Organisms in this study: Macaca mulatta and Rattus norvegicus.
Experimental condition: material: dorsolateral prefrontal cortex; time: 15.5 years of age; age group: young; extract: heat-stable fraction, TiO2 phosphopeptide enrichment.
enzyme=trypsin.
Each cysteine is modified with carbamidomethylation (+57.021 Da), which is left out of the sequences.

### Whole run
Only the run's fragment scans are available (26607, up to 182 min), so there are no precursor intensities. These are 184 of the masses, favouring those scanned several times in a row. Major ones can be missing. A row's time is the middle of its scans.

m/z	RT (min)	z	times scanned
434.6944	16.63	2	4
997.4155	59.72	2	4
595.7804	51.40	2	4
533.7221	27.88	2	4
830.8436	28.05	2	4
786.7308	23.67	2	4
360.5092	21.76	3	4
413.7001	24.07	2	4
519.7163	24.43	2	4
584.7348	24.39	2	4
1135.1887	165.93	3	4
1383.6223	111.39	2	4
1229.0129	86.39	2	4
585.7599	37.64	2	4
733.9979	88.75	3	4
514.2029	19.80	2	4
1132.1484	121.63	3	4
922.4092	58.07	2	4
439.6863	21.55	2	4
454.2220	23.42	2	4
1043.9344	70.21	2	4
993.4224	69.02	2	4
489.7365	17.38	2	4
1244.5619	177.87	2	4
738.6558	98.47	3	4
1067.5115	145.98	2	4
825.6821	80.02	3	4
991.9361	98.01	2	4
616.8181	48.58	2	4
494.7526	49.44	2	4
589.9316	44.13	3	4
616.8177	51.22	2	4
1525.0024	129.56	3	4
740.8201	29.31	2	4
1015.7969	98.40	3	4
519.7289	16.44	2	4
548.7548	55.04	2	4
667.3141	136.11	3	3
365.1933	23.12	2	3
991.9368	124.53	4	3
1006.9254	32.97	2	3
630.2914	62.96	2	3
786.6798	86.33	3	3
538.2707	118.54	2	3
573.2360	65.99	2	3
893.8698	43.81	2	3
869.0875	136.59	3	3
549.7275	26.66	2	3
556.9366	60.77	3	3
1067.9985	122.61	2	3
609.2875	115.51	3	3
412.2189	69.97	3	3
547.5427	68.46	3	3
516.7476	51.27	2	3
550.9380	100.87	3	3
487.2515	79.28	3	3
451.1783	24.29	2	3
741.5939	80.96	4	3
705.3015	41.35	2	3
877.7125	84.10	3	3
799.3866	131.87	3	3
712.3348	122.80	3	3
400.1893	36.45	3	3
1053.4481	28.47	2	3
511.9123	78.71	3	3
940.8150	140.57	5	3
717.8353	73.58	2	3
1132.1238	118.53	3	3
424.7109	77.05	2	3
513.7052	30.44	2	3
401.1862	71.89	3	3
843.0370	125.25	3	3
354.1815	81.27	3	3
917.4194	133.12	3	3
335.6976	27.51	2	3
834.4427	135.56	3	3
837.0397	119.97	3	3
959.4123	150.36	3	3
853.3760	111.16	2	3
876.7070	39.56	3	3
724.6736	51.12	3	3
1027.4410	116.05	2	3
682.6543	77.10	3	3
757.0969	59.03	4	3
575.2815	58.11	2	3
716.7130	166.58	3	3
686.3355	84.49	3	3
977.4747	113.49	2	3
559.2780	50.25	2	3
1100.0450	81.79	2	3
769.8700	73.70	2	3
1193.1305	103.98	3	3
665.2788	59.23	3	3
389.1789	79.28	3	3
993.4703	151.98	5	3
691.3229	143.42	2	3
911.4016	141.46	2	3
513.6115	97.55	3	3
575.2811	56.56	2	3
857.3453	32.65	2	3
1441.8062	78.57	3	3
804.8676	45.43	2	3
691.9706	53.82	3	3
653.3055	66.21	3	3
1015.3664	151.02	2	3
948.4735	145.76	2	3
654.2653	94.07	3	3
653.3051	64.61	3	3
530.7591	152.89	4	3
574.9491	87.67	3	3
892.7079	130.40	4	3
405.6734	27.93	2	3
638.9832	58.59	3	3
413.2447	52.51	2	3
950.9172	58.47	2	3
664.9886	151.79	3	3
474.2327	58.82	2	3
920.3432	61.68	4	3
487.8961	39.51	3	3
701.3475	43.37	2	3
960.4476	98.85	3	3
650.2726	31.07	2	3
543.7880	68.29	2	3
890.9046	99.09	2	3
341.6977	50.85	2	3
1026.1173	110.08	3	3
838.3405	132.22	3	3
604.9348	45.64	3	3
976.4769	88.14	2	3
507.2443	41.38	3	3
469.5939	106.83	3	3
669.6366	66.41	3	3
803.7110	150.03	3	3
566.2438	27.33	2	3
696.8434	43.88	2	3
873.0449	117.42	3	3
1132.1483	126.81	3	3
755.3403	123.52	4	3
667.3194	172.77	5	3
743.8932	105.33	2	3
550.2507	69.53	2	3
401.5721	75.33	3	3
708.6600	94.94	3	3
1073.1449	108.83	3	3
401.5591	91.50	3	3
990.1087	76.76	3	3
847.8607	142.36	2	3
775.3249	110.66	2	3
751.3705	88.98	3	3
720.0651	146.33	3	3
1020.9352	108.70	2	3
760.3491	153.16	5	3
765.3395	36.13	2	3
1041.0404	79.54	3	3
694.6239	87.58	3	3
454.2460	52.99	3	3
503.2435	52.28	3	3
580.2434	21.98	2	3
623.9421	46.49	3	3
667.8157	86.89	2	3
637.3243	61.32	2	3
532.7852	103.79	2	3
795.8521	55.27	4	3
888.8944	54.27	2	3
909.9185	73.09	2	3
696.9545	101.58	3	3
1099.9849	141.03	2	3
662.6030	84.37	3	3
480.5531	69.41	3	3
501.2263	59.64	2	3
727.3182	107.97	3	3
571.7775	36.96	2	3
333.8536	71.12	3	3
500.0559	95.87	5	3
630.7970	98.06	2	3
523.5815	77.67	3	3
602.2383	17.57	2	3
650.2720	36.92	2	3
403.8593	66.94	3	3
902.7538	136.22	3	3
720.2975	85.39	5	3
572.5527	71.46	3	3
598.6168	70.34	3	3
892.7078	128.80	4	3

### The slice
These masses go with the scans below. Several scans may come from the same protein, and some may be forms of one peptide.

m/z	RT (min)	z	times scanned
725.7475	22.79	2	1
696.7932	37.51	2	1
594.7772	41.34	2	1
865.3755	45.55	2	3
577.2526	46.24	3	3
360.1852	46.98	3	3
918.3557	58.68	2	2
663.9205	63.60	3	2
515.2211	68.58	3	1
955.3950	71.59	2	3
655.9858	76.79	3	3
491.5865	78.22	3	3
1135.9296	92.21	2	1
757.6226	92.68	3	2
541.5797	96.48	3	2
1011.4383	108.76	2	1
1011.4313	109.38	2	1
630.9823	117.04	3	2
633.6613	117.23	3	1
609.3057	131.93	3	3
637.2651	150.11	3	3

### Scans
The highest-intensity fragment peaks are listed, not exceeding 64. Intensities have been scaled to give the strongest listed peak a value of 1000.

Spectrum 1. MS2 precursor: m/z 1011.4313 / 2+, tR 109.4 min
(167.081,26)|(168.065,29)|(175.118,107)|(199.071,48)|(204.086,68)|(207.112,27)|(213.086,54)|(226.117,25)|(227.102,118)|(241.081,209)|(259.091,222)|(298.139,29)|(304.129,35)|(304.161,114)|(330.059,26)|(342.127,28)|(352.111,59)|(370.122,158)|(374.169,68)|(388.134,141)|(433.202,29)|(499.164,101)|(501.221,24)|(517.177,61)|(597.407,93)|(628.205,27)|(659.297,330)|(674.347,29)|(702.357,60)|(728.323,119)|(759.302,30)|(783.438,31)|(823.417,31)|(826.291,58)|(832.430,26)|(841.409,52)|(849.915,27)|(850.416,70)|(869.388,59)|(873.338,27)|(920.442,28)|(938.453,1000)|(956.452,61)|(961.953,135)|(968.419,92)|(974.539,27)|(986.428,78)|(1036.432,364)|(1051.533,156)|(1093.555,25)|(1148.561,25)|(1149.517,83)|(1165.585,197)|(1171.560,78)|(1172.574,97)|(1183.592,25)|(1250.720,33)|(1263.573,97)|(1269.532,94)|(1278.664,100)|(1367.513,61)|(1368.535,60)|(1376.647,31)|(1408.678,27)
Best match: EEEEELNLPIS(ph)PEEER
Reliability: secure
Protein: Tight junction associated protein 1 (TJAP1, A0A5F7ZSX0)
Fragment ions:
m/z 175.118: y1
m/z 227.102: int(PE)
m/z 241.081: b2-H2O
m/z 259.091: b2
m/z 304.161: y2
m/z 370.122: b3-H2O
m/z 388.134: b3
m/z 433.202: y3
m/z 499.164: b4-H2O
m/z 501.221: int(EEEL)
m/z 517.177: b4
m/z 628.205: b5-H2O
m/z 659.297: y5
m/z 728.323: y6-H3PO4
m/z 759.302: b6
m/z 826.291: y6
m/z 841.409: y7-H3PO4
m/z 873.338: b7
m/z 938.453: y8-H3PO4
m/z 968.419: b8-H2O
m/z 986.428: b8
m/z 1036.432: y8
m/z 1051.533: y9-H3PO4
m/z 1149.517: y9
m/z 1165.585: y10-H3PO4
m/z 1278.664: y11-H3PO4
m/z 1376.647: y11

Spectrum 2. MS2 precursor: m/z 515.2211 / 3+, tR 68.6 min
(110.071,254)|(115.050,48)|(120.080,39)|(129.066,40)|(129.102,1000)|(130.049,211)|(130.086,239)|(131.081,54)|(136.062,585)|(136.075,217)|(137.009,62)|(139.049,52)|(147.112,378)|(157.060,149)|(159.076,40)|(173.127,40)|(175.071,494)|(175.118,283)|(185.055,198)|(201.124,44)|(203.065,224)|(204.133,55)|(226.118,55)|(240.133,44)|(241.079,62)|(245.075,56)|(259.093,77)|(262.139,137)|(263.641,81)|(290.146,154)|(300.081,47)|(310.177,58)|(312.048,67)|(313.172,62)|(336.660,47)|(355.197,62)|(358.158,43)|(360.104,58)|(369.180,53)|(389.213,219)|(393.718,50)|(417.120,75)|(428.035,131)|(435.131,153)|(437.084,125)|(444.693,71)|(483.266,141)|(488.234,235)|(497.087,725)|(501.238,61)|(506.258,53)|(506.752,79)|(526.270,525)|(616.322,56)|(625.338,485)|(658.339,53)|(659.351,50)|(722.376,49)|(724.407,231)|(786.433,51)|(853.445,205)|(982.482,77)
Best match: DSDDEEEVVHVDR
Reliability: secure
Protein: Syntaxin-1B (Stx1b, P61265, Rattus norvegicus)
Fragment ions:
m/z 110.071: H immonium
m/z 175.071: a2
m/z 175.118: y1
m/z 185.055: b2-H2O
m/z 203.065: b2
m/z 263.641: y4²⁺
m/z 290.146: y2
m/z 300.081: b3-H2O
m/z 313.172: y5²⁺
m/z 358.158: int(EEV)
m/z 360.104: int(DDE)
m/z 389.213: y3
m/z 526.270: y4
m/z 625.338: y5
m/z 724.407: y6
m/z 853.445: y7
m/z 982.482: y8

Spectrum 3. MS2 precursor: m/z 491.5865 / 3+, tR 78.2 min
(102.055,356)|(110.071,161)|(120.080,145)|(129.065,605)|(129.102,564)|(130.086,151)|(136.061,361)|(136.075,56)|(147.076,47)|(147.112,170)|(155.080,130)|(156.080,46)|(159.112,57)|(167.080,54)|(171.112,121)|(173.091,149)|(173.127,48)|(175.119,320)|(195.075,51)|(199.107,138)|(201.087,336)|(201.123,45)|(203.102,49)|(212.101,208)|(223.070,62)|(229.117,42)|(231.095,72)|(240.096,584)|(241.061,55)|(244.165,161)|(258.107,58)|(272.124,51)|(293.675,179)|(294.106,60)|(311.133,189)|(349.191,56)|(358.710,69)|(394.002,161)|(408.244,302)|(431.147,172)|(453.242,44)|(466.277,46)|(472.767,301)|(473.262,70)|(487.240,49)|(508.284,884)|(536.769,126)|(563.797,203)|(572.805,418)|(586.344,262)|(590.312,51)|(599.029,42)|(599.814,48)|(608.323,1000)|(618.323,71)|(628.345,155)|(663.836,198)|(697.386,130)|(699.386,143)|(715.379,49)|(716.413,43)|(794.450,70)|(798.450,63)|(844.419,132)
Best match: none found

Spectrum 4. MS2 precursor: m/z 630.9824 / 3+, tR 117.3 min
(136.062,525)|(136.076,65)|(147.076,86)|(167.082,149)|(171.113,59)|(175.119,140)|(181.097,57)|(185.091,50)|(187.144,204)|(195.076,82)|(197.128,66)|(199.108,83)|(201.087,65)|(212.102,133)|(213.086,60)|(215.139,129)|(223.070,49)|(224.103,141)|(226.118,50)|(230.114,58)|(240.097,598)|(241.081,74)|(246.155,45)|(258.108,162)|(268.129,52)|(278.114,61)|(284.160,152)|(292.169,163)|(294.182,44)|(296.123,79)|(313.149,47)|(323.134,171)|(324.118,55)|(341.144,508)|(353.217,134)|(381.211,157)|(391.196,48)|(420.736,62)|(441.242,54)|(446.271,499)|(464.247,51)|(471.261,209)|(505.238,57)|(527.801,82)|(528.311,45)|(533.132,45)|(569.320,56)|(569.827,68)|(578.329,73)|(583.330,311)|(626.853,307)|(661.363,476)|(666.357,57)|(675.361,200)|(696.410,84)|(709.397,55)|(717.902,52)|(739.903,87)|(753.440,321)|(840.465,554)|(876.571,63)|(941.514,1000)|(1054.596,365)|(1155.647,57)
Best match: EQTLS(ph)PTITSGLHSIAR
Reliability: secure
Protein: Protein transport protein Sec31A (SEC31A, A0A5F7ZBY9)
Fragment ions:
m/z 171.113: int(GL)
m/z 175.119: y1
m/z 181.097: int(PT-H2O)
m/z 187.144: int(TL-CO)
m/z 197.128: int(TL-H2O)
m/z 199.108: int(PT)
m/z 215.139: int(TL)
m/z 230.114: a2
m/z 240.097: b2-H2O
m/z 241.081: b2-NH3
m/z 246.155: y2
m/z 258.108: b2
m/z 292.169: y5²⁺
m/z 341.144: b3-H2O
m/z 420.736: y8²⁺
m/z 446.271: y4
m/z 471.261: y9²⁺
m/z 527.801: y10²⁺
m/z 569.320: y11-H2O²⁺
m/z 569.827: y11-H2O²⁺ isotope
m/z 578.329: y11²⁺
m/z 583.330: y5
m/z 626.853: y12²⁺
m/z 661.363: y13-H3PO4²⁺
m/z 696.410: y6
m/z 717.902: y14-H3PO4²⁺
m/z 753.440: y7
m/z 840.465: y8
m/z 941.514: y9
m/z 1054.596: y10
m/z 1155.647: y11

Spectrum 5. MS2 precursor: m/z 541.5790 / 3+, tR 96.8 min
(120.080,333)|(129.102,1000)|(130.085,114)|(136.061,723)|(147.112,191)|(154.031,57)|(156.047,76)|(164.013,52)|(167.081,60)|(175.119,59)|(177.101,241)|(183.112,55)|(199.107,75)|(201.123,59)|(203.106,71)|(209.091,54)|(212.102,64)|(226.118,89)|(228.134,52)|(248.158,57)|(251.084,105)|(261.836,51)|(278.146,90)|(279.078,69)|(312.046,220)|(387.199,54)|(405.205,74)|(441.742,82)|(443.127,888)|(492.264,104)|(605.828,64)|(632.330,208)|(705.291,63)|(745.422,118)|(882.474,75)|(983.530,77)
Best match: unidentified

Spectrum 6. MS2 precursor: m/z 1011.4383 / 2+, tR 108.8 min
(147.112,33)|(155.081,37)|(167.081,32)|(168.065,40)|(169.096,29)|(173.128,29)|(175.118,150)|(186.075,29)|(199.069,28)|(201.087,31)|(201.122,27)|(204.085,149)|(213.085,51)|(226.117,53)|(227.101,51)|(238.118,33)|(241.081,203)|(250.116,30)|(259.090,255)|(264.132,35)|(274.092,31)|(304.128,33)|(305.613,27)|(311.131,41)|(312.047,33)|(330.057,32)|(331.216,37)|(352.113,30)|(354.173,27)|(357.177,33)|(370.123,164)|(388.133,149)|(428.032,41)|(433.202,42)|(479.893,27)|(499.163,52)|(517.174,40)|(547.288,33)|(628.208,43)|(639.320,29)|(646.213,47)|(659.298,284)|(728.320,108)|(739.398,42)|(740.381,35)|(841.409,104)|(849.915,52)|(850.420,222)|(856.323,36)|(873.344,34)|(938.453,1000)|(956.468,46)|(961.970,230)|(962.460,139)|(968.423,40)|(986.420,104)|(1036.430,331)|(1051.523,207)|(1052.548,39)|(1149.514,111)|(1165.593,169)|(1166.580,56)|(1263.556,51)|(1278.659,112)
Same precursor as scan 1. Shared peaks include that scan's b4, b7, b8, y1, y3, y5, y8 and y9.
Best match: EEEEELNLPIS(ph)PEEER
Reliability: secure
Protein: Tight junction associated protein 1 (TJAP1, A0A5F7ZSX0)
Fragment ions:
m/z 175.118: y1
m/z 227.101: int(PE)
m/z 241.081: b2-H2O
m/z 259.090: b2
m/z 357.177: int(ELN)
m/z 370.123: b3-H2O
m/z 388.133: b3
m/z 433.202: y3
m/z 499.163: b4-H2O
m/z 517.174: b4
m/z 628.208: b5-H2O
m/z 646.213: b5
m/z 659.298: y5
m/z 728.320: y6-H3PO4
m/z 856.323: b7-NH3
m/z 873.344: b7
m/z 938.453: y8-H3PO4
m/z 968.423: b8-H2O
m/z 986.420: b8
m/z 1036.430: y8
m/z 1149.514: y9
m/z 1263.556: y10
m/z 1278.659: y11-H3PO4

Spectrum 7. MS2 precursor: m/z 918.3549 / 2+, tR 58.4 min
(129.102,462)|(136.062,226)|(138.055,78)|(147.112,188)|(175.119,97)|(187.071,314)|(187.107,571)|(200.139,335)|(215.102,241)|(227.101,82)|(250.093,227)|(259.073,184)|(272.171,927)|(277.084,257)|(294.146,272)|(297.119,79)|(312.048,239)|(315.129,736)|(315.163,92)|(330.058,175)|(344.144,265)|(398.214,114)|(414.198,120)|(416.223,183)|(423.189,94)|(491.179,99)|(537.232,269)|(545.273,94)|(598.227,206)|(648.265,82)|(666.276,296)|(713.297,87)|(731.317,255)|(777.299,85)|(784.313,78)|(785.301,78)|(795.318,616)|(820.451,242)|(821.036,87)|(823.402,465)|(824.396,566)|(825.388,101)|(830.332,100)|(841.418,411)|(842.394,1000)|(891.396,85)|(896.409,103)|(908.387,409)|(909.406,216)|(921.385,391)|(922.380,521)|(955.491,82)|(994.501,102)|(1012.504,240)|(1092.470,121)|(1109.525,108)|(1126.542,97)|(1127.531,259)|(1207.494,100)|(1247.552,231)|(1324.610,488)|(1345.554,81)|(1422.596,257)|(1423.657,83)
Best match: DVEM(ox)GNS(ph)VIEENEM(ox)K
Reliability: secure
Protein: Amino acid transporter (EGK_16431, A0A8J8YC68)
Fragment ions:
m/z 129.102: y1-H2O
m/z 147.112: y1
m/z 187.107: a2
m/z 215.102: b2
m/z 294.146: y2
m/z 344.144: b3
m/z 423.189: y3
m/z 491.179: b4
m/z 537.232: y4
m/z 648.265: y5-H2O
m/z 666.276: y5
m/z 731.317: y6-CH4SO
m/z 777.299: y6-H2O
m/z 795.318: y6
m/z 830.332: b8-H3PO4
m/z 1247.552: y11-H3PO4

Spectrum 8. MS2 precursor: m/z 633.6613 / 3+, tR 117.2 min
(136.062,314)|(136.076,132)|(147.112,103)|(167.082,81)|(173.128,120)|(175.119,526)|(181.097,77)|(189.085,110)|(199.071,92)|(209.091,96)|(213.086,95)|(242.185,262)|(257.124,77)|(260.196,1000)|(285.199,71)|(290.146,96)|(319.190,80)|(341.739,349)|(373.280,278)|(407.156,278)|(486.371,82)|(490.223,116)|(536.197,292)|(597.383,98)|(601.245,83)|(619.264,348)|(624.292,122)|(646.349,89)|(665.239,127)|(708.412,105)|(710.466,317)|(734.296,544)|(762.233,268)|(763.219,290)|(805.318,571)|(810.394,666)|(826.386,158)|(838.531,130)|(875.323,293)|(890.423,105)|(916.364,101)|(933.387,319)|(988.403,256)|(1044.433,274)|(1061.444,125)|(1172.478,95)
Best match: RKIQALQQQADEAEDR
Reliability: secure
Protein: Tropomyosin alpha-4 chain (A0A5F8APT4)
Fragment ions:
m/z 175.119: y1
m/z 285.199: b2
m/z 290.146: y2
m/z 490.223: y4
m/z 597.383: b5
m/z 619.264: y5
m/z 710.466: b6
m/z 734.296: y6
m/z 805.318: y7
m/z 838.531: b7
m/z 916.364: y8-NH3
m/z 933.387: y8
m/z 1044.433: y9-NH3
m/z 1061.444: y9
m/z 1172.478: y10-NH3

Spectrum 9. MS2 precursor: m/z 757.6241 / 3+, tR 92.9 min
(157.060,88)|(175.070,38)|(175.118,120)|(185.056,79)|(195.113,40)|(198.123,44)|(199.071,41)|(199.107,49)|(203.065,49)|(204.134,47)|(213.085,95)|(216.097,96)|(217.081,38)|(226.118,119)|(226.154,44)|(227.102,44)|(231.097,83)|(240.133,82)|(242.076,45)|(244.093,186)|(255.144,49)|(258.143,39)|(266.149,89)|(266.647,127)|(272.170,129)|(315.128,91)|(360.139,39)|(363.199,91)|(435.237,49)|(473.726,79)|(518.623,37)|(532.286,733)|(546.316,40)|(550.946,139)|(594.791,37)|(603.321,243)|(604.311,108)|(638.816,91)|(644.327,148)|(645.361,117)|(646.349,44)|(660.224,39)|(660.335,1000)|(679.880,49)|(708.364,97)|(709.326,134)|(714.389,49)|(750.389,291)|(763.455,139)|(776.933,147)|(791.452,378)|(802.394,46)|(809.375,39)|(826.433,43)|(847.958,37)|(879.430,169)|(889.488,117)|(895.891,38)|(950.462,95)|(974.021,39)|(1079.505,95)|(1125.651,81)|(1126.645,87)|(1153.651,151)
Best match: SDGES(ph)DS(ph)PEKEAEFAPYPR
Reliability: favoured
Next best: S(ph)DGESDS(ph)PEKEAEFAPYPR, outside chance
Same sequence; the site is what is uncertain.
Protein: Amyloid beta A4 protein-binding family A member 1 (APBA1, H9FTT1)
Fragment ions under the best match:
m/z 175.070: a2
m/z 175.118: y1
m/z 185.056: b2-H2O
m/z 203.065: b2
m/z 242.076: b3-H2O
m/z 255.144: y2-NH3
m/z 266.647: y4²⁺
m/z 272.170: y2
m/z 435.237: y3
m/z 532.286: y4
m/z 603.321: y5
m/z 604.311: y10²⁺
m/z 750.389: y6
m/z 809.375: y14-H3PO4²⁺
m/z 879.430: y7
m/z 950.462: y8
m/z 1079.505: y9

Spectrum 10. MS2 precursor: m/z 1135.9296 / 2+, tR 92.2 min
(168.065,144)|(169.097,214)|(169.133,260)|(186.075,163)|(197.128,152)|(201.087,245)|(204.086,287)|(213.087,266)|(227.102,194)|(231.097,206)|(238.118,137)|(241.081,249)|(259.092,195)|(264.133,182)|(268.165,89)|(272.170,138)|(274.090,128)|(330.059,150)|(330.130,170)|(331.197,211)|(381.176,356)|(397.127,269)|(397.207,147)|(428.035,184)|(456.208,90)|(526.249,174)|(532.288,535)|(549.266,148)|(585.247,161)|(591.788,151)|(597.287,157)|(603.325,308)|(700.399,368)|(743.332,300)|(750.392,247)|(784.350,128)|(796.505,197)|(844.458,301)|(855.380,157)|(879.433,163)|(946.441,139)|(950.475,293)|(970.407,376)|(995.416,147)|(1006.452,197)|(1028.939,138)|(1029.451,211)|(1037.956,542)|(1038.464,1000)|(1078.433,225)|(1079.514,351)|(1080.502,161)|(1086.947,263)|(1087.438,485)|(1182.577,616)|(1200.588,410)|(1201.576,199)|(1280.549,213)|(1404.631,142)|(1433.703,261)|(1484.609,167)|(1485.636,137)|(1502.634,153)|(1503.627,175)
Best match: S(ph)DGES(ph)DSPEKEAEFAPYPR
Reliability: uncertain
Next best: S(ph)DGESDS(ph)PEKEAEFAPYPR, uncertain
Same sequence; the site is what is uncertain.
Protein: Amyloid beta A4 protein-binding family A member 1 (APBA1, H9FTT1)
Fragment ions under the best match:
m/z 272.170: y2
m/z 532.288: y4
m/z 603.325: y5
m/z 750.392: y6
m/z 879.433: y7
m/z 950.475: y8
m/z 1079.514: y9
m/z 1086.947: p-H3PO4²⁺
m/z 1433.703: y12

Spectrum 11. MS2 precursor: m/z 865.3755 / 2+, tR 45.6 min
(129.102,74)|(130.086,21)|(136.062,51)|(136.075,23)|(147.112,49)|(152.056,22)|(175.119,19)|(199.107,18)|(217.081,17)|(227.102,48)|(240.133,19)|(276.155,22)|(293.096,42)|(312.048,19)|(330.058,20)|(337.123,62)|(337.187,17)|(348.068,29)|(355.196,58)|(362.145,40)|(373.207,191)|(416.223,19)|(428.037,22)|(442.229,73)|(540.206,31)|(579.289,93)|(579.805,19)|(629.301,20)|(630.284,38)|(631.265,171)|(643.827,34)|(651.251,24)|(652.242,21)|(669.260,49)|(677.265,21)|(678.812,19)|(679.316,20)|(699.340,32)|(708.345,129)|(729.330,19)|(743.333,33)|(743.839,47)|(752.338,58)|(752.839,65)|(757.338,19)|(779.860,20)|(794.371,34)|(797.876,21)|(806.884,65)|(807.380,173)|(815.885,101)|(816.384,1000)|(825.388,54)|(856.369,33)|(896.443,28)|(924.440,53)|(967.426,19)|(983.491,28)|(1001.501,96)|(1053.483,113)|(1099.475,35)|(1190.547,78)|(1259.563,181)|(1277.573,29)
Best match: TDEERPPVEHS(ph)PEK
Reliability: secure
Protein: Transcription elongation factor A protein-like 1 (TCEAL1, A2D671)
Fragment ions:
m/z 129.102: y1-H2O
m/z 130.086: y1-NH3
m/z 147.112: y1
m/z 199.107: int(PE-CO)
m/z 217.081: b2
m/z 227.102: int(PE)
m/z 276.155: y2
m/z 355.196: y3-H2O
m/z 373.207: y3
m/z 442.229: y4-H3PO4
m/z 540.206: y4
m/z 579.289: y5-H3PO4
m/z 630.284: b11-H3PO4²⁺
m/z 631.265: b5
m/z 643.827: y11-H3PO4²⁺
m/z 677.265: y5
m/z 678.812: b12-H3PO4²⁺
m/z 679.316: b12-H3PO4²⁺ isotope
m/z 743.333: b13-H3PO4²⁺
m/z 743.839: b13-H3PO4²⁺ isotope
m/z 757.338: y12²⁺
m/z 816.384: p-H3PO4²⁺
m/z 856.369: p-H2O²⁺
m/z 896.443: a8
m/z 924.440: b8
m/z 1001.501: y9-H3PO4
m/z 1053.483: b9
m/z 1099.475: y9
m/z 1190.547: b10
m/z 1259.563: b11-H3PO4

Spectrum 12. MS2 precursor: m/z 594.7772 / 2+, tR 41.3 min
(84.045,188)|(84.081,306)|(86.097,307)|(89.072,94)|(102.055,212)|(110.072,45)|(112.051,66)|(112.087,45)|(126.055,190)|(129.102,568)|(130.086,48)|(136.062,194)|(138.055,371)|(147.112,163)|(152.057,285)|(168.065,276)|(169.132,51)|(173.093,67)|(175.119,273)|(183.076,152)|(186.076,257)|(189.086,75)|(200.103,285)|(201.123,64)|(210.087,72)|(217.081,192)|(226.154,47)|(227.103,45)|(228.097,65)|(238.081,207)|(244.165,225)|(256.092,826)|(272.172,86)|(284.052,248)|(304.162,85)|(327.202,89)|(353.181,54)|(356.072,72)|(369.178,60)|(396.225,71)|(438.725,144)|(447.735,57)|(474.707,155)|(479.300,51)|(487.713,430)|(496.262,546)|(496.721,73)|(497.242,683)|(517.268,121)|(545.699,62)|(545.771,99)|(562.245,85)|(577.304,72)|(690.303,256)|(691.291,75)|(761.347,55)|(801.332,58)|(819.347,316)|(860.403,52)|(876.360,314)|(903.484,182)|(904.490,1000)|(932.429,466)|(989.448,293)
Best match: AQLGQEEEER
Reliability: secure
Protein: Amyloid beta A4 protein-binding family A member 1 (APBA1, H9FTT1)
Fragment ions:
m/z 84.045: E-H2O immonium
m/z 86.097: L/I immonium
m/z 102.055: E immonium
m/z 112.087: R-NH3 immonium
m/z 175.119: y1
m/z 183.076: b2-NH3
m/z 200.103: b2
m/z 304.162: y2
m/z 353.181: b4-NH3
m/z 562.245: y4
m/z 691.291: y5
m/z 801.332: y6-H2O
m/z 819.347: y6
m/z 876.360: y7
m/z 989.448: y8

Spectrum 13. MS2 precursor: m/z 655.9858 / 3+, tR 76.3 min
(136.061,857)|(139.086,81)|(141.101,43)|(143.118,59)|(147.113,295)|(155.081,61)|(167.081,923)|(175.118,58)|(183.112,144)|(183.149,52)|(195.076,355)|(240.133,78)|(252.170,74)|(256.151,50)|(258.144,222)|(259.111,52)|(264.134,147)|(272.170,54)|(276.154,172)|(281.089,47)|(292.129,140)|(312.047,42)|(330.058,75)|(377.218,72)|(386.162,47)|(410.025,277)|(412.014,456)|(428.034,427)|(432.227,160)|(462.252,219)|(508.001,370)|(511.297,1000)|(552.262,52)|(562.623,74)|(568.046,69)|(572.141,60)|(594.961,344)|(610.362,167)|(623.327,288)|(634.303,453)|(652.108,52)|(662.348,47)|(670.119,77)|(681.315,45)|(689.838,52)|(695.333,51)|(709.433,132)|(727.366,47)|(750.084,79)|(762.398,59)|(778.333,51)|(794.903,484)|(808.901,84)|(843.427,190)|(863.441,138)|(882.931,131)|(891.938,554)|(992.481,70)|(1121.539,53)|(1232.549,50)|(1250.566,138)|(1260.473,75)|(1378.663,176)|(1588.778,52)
Best match: IS(ph)PPIKEEETKGDSVEK
Reliability: secure
Protein: Zinc finger CCCH domain-containing protein 14 (ZC3H14, F6Q8X3)
Fragment ions:
m/z 147.113: y1
m/z 183.112: b2-H3PO4
m/z 258.144: y2-H2O
m/z 276.154: y2
m/z 281.089: b2
m/z 377.218: b4-H3PO4
m/z 432.227: y8²⁺
m/z 462.252: y4
m/z 562.623: y15³⁺
m/z 623.327: p-H3PO4³⁺
m/z 634.303: y6
m/z 681.315: y12-NH3²⁺
m/z 689.838: y12²⁺
m/z 695.333: b12²⁺
m/z 762.398: y7
m/z 794.903: y14²⁺
m/z 843.427: y15²⁺
m/z 863.441: y8
m/z 992.481: y9
m/z 1121.539: y10
m/z 1232.549: y11-H2O
m/z 1250.566: y11
m/z 1378.663: y12
m/z 1588.778: y14

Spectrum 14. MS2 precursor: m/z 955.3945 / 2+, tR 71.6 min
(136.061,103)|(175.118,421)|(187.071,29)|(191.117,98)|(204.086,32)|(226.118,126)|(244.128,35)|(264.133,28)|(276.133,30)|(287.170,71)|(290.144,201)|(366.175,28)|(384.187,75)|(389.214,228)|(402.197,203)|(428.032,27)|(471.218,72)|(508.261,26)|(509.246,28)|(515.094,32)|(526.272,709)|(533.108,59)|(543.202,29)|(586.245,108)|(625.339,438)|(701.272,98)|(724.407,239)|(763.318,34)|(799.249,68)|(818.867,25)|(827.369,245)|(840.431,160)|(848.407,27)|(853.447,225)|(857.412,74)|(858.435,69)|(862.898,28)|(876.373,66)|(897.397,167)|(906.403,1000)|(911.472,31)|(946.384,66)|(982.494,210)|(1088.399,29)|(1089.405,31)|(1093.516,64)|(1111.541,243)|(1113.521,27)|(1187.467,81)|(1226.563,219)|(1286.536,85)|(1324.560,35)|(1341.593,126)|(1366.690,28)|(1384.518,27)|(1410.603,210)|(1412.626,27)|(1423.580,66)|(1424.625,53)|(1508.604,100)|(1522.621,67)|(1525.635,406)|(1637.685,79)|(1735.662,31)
Against scan 2, this peptide measures about 366.13 Da heavier. Recurring here: that scan's y1, y2, y3, y4, y5, y6, y7 and y8.
Best match: SAKDS(ph)DDEEEVVHVDR
Reliability: secure
Protein: Syntaxin-1B (Stx1b, P61265, Rattus norvegicus)
Fragment ions:
m/z 175.118: y1
m/z 244.128: int(KD)
m/z 287.170: b3
m/z 290.144: y2
m/z 384.187: b4-H2O
m/z 389.214: y3
m/z 402.197: b4
m/z 471.218: b5-H3PO4
m/z 508.261: y4-H2O
m/z 509.246: y4-NH3
m/z 526.272: y4
m/z 586.245: b6-H3PO4
m/z 625.339: y5
m/z 701.272: b7-H3PO4
m/z 724.407: y6
m/z 763.318: y13-H3PO4²⁺
m/z 799.249: b7
m/z 827.369: y14-H3PO4²⁺
m/z 853.447: y7
m/z 862.898: y15-H3PO4²⁺
m/z 906.403: p-H3PO4²⁺
m/z 946.384: p-H2O²⁺
m/z 982.494: y8
m/z 1088.399: b10-H3PO4
m/z 1089.405: b10-H3PO4 isotope
m/z 1093.516: y9-H2O
m/z 1111.541: y9
m/z 1187.467: b11-H3PO4
m/z 1226.563: y10
m/z 1286.536: b12-H3PO4
m/z 1324.560: y11-NH3
m/z 1341.593: y11
m/z 1384.518: b12
m/z 1410.603: y12-H3PO4
m/z 1423.580: b13-H3PO4
m/z 1508.604: y12
m/z 1525.635: y13-H3PO4
m/z 1637.685: b15-H3PO4
m/z 1735.662: b15

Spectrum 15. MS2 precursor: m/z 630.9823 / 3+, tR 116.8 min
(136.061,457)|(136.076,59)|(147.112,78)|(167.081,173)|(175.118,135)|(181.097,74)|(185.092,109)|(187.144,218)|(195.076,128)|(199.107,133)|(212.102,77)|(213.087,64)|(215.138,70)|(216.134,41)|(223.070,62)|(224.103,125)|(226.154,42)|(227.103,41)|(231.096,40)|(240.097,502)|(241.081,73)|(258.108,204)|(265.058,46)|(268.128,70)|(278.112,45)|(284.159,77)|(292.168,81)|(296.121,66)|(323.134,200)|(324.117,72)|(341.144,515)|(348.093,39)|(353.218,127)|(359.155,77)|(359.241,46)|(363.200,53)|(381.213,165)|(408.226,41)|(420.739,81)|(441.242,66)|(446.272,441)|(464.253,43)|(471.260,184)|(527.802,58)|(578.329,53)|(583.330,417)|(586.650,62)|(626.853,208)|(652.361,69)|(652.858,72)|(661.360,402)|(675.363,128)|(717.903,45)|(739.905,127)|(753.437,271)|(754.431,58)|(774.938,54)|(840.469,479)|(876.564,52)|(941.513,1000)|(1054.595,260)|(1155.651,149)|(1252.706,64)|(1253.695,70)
The same precursor as scan 4. Recurring here: that scan's y8²⁺, y9, y9²⁺, y10, y10²⁺, y11, y11²⁺ and y12²⁺.
Best match: EQTLS(ph)PTITSGLHSIAR
Reliability: secure
Protein: Protein transport protein Sec31A (SEC31A, A0A5F7ZBY9)
Fragment ions:
m/z 175.118: y1
m/z 181.097: int(PT-H2O)
m/z 187.144: int(TL-CO)
m/z 199.107: int(PT)
m/z 215.138: int(TL)
m/z 240.097: b2-H2O
m/z 241.081: b2-NH3
m/z 258.108: b2
m/z 265.058: int(S(ph)P)
m/z 292.168: y5²⁺
m/z 341.144: b3-H2O
m/z 359.155: b3
m/z 359.241: y3
m/z 420.739: y8²⁺
m/z 446.272: y4
m/z 471.260: y9²⁺
m/z 527.802: y10²⁺
m/z 578.329: y11²⁺
m/z 583.330: y5
m/z 626.853: y12²⁺
m/z 661.360: y13-H3PO4²⁺
m/z 717.903: y14-H3PO4²⁺
m/z 753.437: y7
m/z 840.469: y8
m/z 941.513: y9
m/z 1054.595: y10
m/z 1155.651: y11
m/z 1252.706: y12

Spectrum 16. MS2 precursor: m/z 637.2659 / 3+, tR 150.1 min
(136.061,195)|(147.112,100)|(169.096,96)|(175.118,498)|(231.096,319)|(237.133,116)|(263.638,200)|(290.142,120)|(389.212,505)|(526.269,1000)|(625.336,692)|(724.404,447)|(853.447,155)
Best match: S(ph)AKDSDDEEEVVHVDR
Reliability: uncertain
Next best: SAKDS(ph)DDEEEVVHVDR, uncertain
Same sequence; the site is what is uncertain.
Protein: Syntaxin-1B (Stx1b, P61265, Rattus norvegicus)
Fragment ions under the best match:
m/z 175.118: y1
m/z 237.133: int(VH)
m/z 263.638: y4²⁺
m/z 290.142: y2
m/z 389.212: y3
m/z 526.269: y4
m/z 625.336: y5
m/z 724.404: y6
m/z 853.447: y7

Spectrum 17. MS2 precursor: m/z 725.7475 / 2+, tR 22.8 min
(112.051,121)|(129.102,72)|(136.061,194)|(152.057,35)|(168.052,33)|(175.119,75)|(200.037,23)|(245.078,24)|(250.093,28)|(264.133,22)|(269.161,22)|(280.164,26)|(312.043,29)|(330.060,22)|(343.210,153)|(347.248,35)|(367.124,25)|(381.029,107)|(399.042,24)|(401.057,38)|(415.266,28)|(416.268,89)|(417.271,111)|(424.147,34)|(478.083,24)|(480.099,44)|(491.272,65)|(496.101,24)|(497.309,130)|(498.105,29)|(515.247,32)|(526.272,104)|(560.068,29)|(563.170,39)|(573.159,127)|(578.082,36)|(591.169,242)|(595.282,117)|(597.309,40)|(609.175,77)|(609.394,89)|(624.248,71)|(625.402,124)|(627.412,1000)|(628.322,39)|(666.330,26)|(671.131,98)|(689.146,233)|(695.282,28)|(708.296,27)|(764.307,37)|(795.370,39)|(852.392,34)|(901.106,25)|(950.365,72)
Best match: EDGTGES(ph)AGGS(ph)PAR
Reliability: favoured
Next best: EDGT(ph)GESAGGS(ph)PAR, outside chance
Same sequence; the site is what is uncertain.
Protein: Syntaphilin (EGK_02574, G7N2Q8)
Fragment ions under the best match:
m/z 175.119: y1
m/z 245.078: b2
m/z 343.210: y3
m/z 526.272: y6-H3PO4
m/z 597.309: y7-H3PO4
m/z 624.248: y6
m/z 695.282: y7
m/z 764.307: y8-H3PO4
m/z 950.365: y10-H3PO4

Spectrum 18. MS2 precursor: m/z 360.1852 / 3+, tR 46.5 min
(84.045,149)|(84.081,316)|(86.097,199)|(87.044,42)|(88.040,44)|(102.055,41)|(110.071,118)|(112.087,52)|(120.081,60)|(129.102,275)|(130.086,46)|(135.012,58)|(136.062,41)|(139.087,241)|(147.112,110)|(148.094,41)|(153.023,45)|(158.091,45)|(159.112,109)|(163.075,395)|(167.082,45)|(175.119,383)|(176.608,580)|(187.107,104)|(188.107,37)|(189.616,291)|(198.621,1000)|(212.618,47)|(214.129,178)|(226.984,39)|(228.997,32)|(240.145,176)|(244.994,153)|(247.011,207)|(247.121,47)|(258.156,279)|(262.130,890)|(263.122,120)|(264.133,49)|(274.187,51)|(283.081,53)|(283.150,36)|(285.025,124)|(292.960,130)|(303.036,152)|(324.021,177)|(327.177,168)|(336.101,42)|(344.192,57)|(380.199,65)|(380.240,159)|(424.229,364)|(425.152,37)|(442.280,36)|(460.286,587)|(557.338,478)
Best match: RTS(ph)PPVSVR
Reliability: probable
Protein: Syntaphilin (EGK_02574, G7N2Q8)
Fragment ions:
m/z 112.087: R-NH3 immonium
m/z 158.091: y1-NH3
m/z 175.119: y1
m/z 212.618: b4-H3PO4²⁺
m/z 240.145: b2-H2O
m/z 258.156: b2
m/z 274.187: y2
m/z 327.177: b3-H3PO4
m/z 344.192: y3-NH3
m/z 424.229: b4-H3PO4
m/z 425.152: b3
m/z 442.280: y4-H2O
m/z 460.286: y4
m/z 557.338: y5

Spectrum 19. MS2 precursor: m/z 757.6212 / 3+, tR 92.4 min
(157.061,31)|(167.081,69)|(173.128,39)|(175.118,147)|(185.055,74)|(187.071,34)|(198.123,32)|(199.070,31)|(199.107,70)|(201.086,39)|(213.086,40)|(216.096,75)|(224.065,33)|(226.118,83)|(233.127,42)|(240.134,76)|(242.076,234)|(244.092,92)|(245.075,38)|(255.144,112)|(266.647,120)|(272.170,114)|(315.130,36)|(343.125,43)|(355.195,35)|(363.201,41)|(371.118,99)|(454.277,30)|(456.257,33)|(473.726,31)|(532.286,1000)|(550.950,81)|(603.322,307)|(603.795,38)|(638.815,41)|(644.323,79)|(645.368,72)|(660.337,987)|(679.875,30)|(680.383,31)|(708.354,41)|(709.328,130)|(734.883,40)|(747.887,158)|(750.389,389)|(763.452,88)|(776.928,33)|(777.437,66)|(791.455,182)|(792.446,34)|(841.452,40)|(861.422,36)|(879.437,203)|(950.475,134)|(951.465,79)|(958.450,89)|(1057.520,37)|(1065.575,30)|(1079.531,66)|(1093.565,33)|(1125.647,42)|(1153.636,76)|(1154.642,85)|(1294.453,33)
Best match: S(ph)DGESDS(ph)PEKEAEFAPYPR
Reliability: favoured
Next best: S(ph)DGES(ph)DSPEKEAEFAPYPR, outside chance
Same sequence; the site is what is uncertain.
Protein: Amyloid beta A4 protein-binding family A member 1 (APBA1, H9FTT1)
Fragment ions under the best match:
m/z 175.118: y1
m/z 185.055: b2-H3PO4
m/z 187.071: int(GE)
m/z 201.086: int(EA)
m/z 242.076: b3-H3PO4
m/z 255.144: y2-NH3
m/z 266.647: y4²⁺
m/z 272.170: y2
m/z 355.195: int(PEK)
m/z 371.118: b4-H3PO4
m/z 532.286: y4
m/z 603.322: y5
m/z 708.354: y12-H2O²⁺
m/z 750.389: y6
m/z 861.422: y7-H2O
m/z 879.437: y7
m/z 950.475: y8
m/z 1294.453: b12-H3PO4

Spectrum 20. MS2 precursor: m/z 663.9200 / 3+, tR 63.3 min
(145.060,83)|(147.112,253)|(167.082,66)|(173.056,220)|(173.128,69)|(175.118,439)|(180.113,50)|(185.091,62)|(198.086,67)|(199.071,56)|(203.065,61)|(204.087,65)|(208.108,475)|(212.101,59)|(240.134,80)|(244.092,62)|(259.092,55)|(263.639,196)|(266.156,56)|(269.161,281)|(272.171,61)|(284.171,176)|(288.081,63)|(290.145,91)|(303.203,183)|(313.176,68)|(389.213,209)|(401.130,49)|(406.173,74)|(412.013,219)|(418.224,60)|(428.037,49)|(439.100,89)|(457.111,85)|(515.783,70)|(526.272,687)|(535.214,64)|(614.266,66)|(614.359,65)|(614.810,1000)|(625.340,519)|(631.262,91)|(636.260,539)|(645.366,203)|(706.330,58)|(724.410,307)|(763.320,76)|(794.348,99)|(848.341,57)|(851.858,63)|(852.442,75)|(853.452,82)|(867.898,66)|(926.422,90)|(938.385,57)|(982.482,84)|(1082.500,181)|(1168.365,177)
Compared with scan 14, the neutral mass is about 79.96 Da heavier. Recurring here: that scan's y1, y2, y3, y4, y5, y6 and y7.
Best match: S(ph)AKDS(ph)DDEEEVVHVDR
Reliability: secure
Protein: Syntaxin-1B (Stx1b, P61265, Rattus norvegicus)
Fragment ions:
m/z 175.118: y1
m/z 263.639: y4²⁺
m/z 269.161: b3-H3PO4
m/z 290.145: y2
m/z 313.176: y5²⁺
m/z 389.213: y3
m/z 418.224: y7-H2O²⁺
m/z 526.272: y4
m/z 625.340: y5
m/z 631.262: p-H3PO4³⁺
m/z 724.410: y6
m/z 763.320: y13-H3PO4²⁺
m/z 853.452: y7
m/z 1168.365: b10-H3PO4

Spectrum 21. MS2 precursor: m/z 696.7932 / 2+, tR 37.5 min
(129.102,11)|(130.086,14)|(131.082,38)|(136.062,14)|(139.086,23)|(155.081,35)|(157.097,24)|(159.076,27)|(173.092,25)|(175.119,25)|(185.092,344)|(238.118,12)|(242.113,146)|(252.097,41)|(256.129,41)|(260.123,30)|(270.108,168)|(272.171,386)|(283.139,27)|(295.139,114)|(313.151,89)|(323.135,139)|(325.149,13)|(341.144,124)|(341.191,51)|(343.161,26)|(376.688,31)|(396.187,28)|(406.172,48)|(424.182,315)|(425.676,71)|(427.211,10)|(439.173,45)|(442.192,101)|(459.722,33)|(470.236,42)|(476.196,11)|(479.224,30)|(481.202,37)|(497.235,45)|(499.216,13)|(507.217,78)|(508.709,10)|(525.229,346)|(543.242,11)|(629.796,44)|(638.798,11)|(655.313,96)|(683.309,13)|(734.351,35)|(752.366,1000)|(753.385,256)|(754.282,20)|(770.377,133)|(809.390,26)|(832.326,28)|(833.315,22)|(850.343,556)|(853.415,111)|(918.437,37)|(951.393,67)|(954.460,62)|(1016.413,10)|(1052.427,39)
Best match: (pyro)-QASATTPGQES(ph)PR
Reliability: secure
Protein: Zinc finger piccolo-type domain-containing protein (EGK_11633, G7MIM0)
Fragment ions:
m/z 131.082: int(AS-CO)
m/z 155.081: a2
m/z 159.076: int(AS)
m/z 173.092: int(AT)
m/z 175.119: y1
m/z 238.118: int(TPG-H2O)
m/z 242.113: a3
m/z 252.097: b3-H2O
m/z 256.129: int(TPG)
m/z 260.123: int(SAT)
m/z 270.108: b3
m/z 272.171: y2
m/z 283.139: int(PGQ)
m/z 313.151: a4
m/z 323.135: b4-H2O
m/z 341.144: b4
m/z 341.191: y3-H3PO4
m/z 376.688: y7-H3PO4²⁺
m/z 424.182: b5-H2O
m/z 425.676: y7²⁺
m/z 427.211: y8-H3PO4²⁺
m/z 439.173: y3
m/z 442.192: b5
m/z 470.236: y4-H3PO4
m/z 476.196: y8²⁺
m/z 525.229: b6-H2O
m/z 543.242: b6
m/z 655.313: y6-H3PO4
m/z 752.366: y7-H3PO4
m/z 832.326: y7-H2O
m/z 833.315: y7-NH3
m/z 850.343: y7
m/z 853.415: y8-H3PO4
m/z 951.393: y8
m/z 954.460: y9-H3PO4

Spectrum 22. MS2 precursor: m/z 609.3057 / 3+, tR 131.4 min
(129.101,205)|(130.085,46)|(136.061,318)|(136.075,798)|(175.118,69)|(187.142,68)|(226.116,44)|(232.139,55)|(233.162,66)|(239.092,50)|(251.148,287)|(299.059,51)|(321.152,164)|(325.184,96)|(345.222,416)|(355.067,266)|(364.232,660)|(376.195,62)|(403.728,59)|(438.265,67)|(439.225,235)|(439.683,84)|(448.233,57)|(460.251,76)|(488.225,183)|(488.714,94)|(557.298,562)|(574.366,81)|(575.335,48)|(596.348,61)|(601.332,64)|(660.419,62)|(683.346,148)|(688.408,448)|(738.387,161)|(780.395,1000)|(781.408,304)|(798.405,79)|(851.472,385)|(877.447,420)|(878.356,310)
Best match: IHLPLNYPPGS(ph)PDLGR
Reliability: secure
Protein: Cadherin domain-containing protein (EGK_16962, G7MVC1)
Fragment ions:
m/z 136.075: Y immonium
m/z 175.118: y1
m/z 232.139: y2
m/z 251.148: b2
m/z 325.184: int(PLN)
m/z 345.222: y3
m/z 364.232: b3
m/z 438.265: int(LPLN)
m/z 439.225: y9-H3PO4²⁺
m/z 460.251: y4
m/z 488.225: y13³⁺
m/z 557.298: y5
m/z 574.366: b5
m/z 660.419: a6
m/z 683.346: y7-H3PO4
m/z 688.408: b6
m/z 780.395: y8-H3PO4
m/z 851.472: b7
m/z 877.447: y9-H3PO4

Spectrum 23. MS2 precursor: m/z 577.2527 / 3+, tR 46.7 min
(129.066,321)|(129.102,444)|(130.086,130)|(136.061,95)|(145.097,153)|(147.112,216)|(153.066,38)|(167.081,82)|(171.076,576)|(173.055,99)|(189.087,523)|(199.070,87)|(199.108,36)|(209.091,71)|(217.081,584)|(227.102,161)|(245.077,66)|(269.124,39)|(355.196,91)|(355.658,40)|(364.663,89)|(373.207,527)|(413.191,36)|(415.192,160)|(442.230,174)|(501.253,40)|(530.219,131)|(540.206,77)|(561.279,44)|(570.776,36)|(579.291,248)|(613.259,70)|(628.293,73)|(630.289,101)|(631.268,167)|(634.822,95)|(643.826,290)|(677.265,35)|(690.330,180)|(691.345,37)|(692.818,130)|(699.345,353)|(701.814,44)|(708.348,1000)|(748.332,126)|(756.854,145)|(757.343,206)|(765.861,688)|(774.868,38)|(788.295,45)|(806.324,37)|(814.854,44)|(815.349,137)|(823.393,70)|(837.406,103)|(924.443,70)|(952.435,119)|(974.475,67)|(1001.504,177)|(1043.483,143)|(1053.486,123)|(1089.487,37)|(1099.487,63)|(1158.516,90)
The same neutral mass as scan 11, at another charge. The peaks in common include scan 11's b8, b9, y1, y3, y4, y5, y9 and y12²⁺.
Best match: TDEERPPVEHS(ph)PEK
Reliability: secure
Protein: Transcription elongation factor A protein-like 1 (TCEAL1, A2D671)
Fragment ions:
m/z 129.102: y1-H2O
m/z 130.086: y1-NH3
m/z 147.112: y1
m/z 189.087: a2
m/z 199.070: b2-H2O
m/z 199.108: int(PE-CO)
m/z 209.091: int(PE-H2O)
m/z 217.081: b2
m/z 227.102: int(PE)
m/z 245.077: int(DE)
m/z 355.196: y3-H2O
m/z 355.658: b6-H2O²⁺
m/z 364.663: b6²⁺
m/z 373.207: y3
m/z 413.191: b7²⁺
m/z 415.192: int(EER)
m/z 442.230: y4-H3PO4
m/z 501.253: y9-H3PO4²⁺
m/z 530.219: int(DEER)
m/z 540.206: y4
m/z 579.291: y5-H3PO4
m/z 613.259: b5-H2O
m/z 628.293: y10²⁺
m/z 630.289: b11-H3PO4²⁺
m/z 631.268: b5
m/z 643.826: y11-H3PO4²⁺
m/z 677.265: y5
m/z 692.818: y11²⁺
m/z 708.348: y12-H3PO4²⁺
m/z 748.332: y12-H2O²⁺
m/z 757.343: y12²⁺
m/z 765.861: y13-H3PO4²⁺
m/z 788.295: y6-H2O
m/z 814.854: y13²⁺
m/z 924.443: b8
m/z 1001.504: y9-H3PO4
m/z 1053.486: b9
m/z 1099.487: y9

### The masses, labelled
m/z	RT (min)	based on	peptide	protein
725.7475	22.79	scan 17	EDGTGES(ph)AGGS(ph)PAR (site uncertain)	Syntaphilin (G7N2Q8)
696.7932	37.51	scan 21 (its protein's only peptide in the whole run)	(pyro)-QASATTPGQES(ph)PR	Zinc finger piccolo-type domain-containing protein (G7MIM0) (rests on one peptide)
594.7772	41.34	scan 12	AQLGQEEEER	APBA1
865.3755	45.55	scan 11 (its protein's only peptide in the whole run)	TDEERPPVEHS(ph)PEK	TCEAL1 (rests on one peptide)
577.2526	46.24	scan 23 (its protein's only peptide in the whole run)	TDEERPPVEHS(ph)PEK	TCEAL1 (rests on one peptide)
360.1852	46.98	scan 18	RTS(ph)PPVSVR	Syntaphilin (G7N2Q8)
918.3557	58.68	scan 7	DVEM(ox)GNS(ph)VIEENEM(ox)K	Amino acid transporter (A0A8J8YC68)
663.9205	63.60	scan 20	S(ph)AKDS(ph)DDEEEVVHVDR	Stx1b
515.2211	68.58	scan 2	DSDDEEEVVHVDR	Stx1b
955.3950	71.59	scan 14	SAKDS(ph)DDEEEVVHVDR	Stx1b
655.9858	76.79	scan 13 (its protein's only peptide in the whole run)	IS(ph)PPIKEEETKGDSVEK	ZC3H14 (rests on one peptide)
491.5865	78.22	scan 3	unknown	-
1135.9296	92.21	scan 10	S(ph)DGES(ph)DSPEKEAEFAPYPR (site uncertain)	APBA1
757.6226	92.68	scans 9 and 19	S(ph)DGESDS(ph)PEKEAEFAPYPR (site uncertain)	APBA1
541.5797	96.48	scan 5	unknown	-
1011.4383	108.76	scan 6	EEEEELNLPIS(ph)PEEER	TJAP1
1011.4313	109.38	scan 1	EEEEELNLPIS(ph)PEEER	TJAP1
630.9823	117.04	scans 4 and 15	EQTLS(ph)PTITSGLHSIAR	SEC31A
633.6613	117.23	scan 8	RKIQALQQQADEAEDR	Tropomyosin alpha-4 chain (A0A5F8APT4)
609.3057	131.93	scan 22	IHLPLNYPPGS(ph)PDLGR	Cadherin domain-containing protein (G7MVC1)
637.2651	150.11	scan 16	S(ph)AKDSDDEEEVVHVDR (site uncertain)	Stx1b

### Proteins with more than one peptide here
- Scans 2, 14, 16 and 20: 2 peptides of Syntaxin-1B (Stx1b, P61265, Rattus norvegicus). These scans cover residues 10-25 of its 288 residues.
- Scans 9, 10, 12 and 19: 2 peptides of Amyloid beta A4 protein-binding family A member 1 (APBA1, H9FTT1). These scans cover residues 63-72 and 243-261 of its 838 residues.
- Scans 17 and 18: 2 peptides of Syntaphilin (EGK_02574, G7N2Q8). These scans cover residues 62-70 and 238-251 of its 538 residues.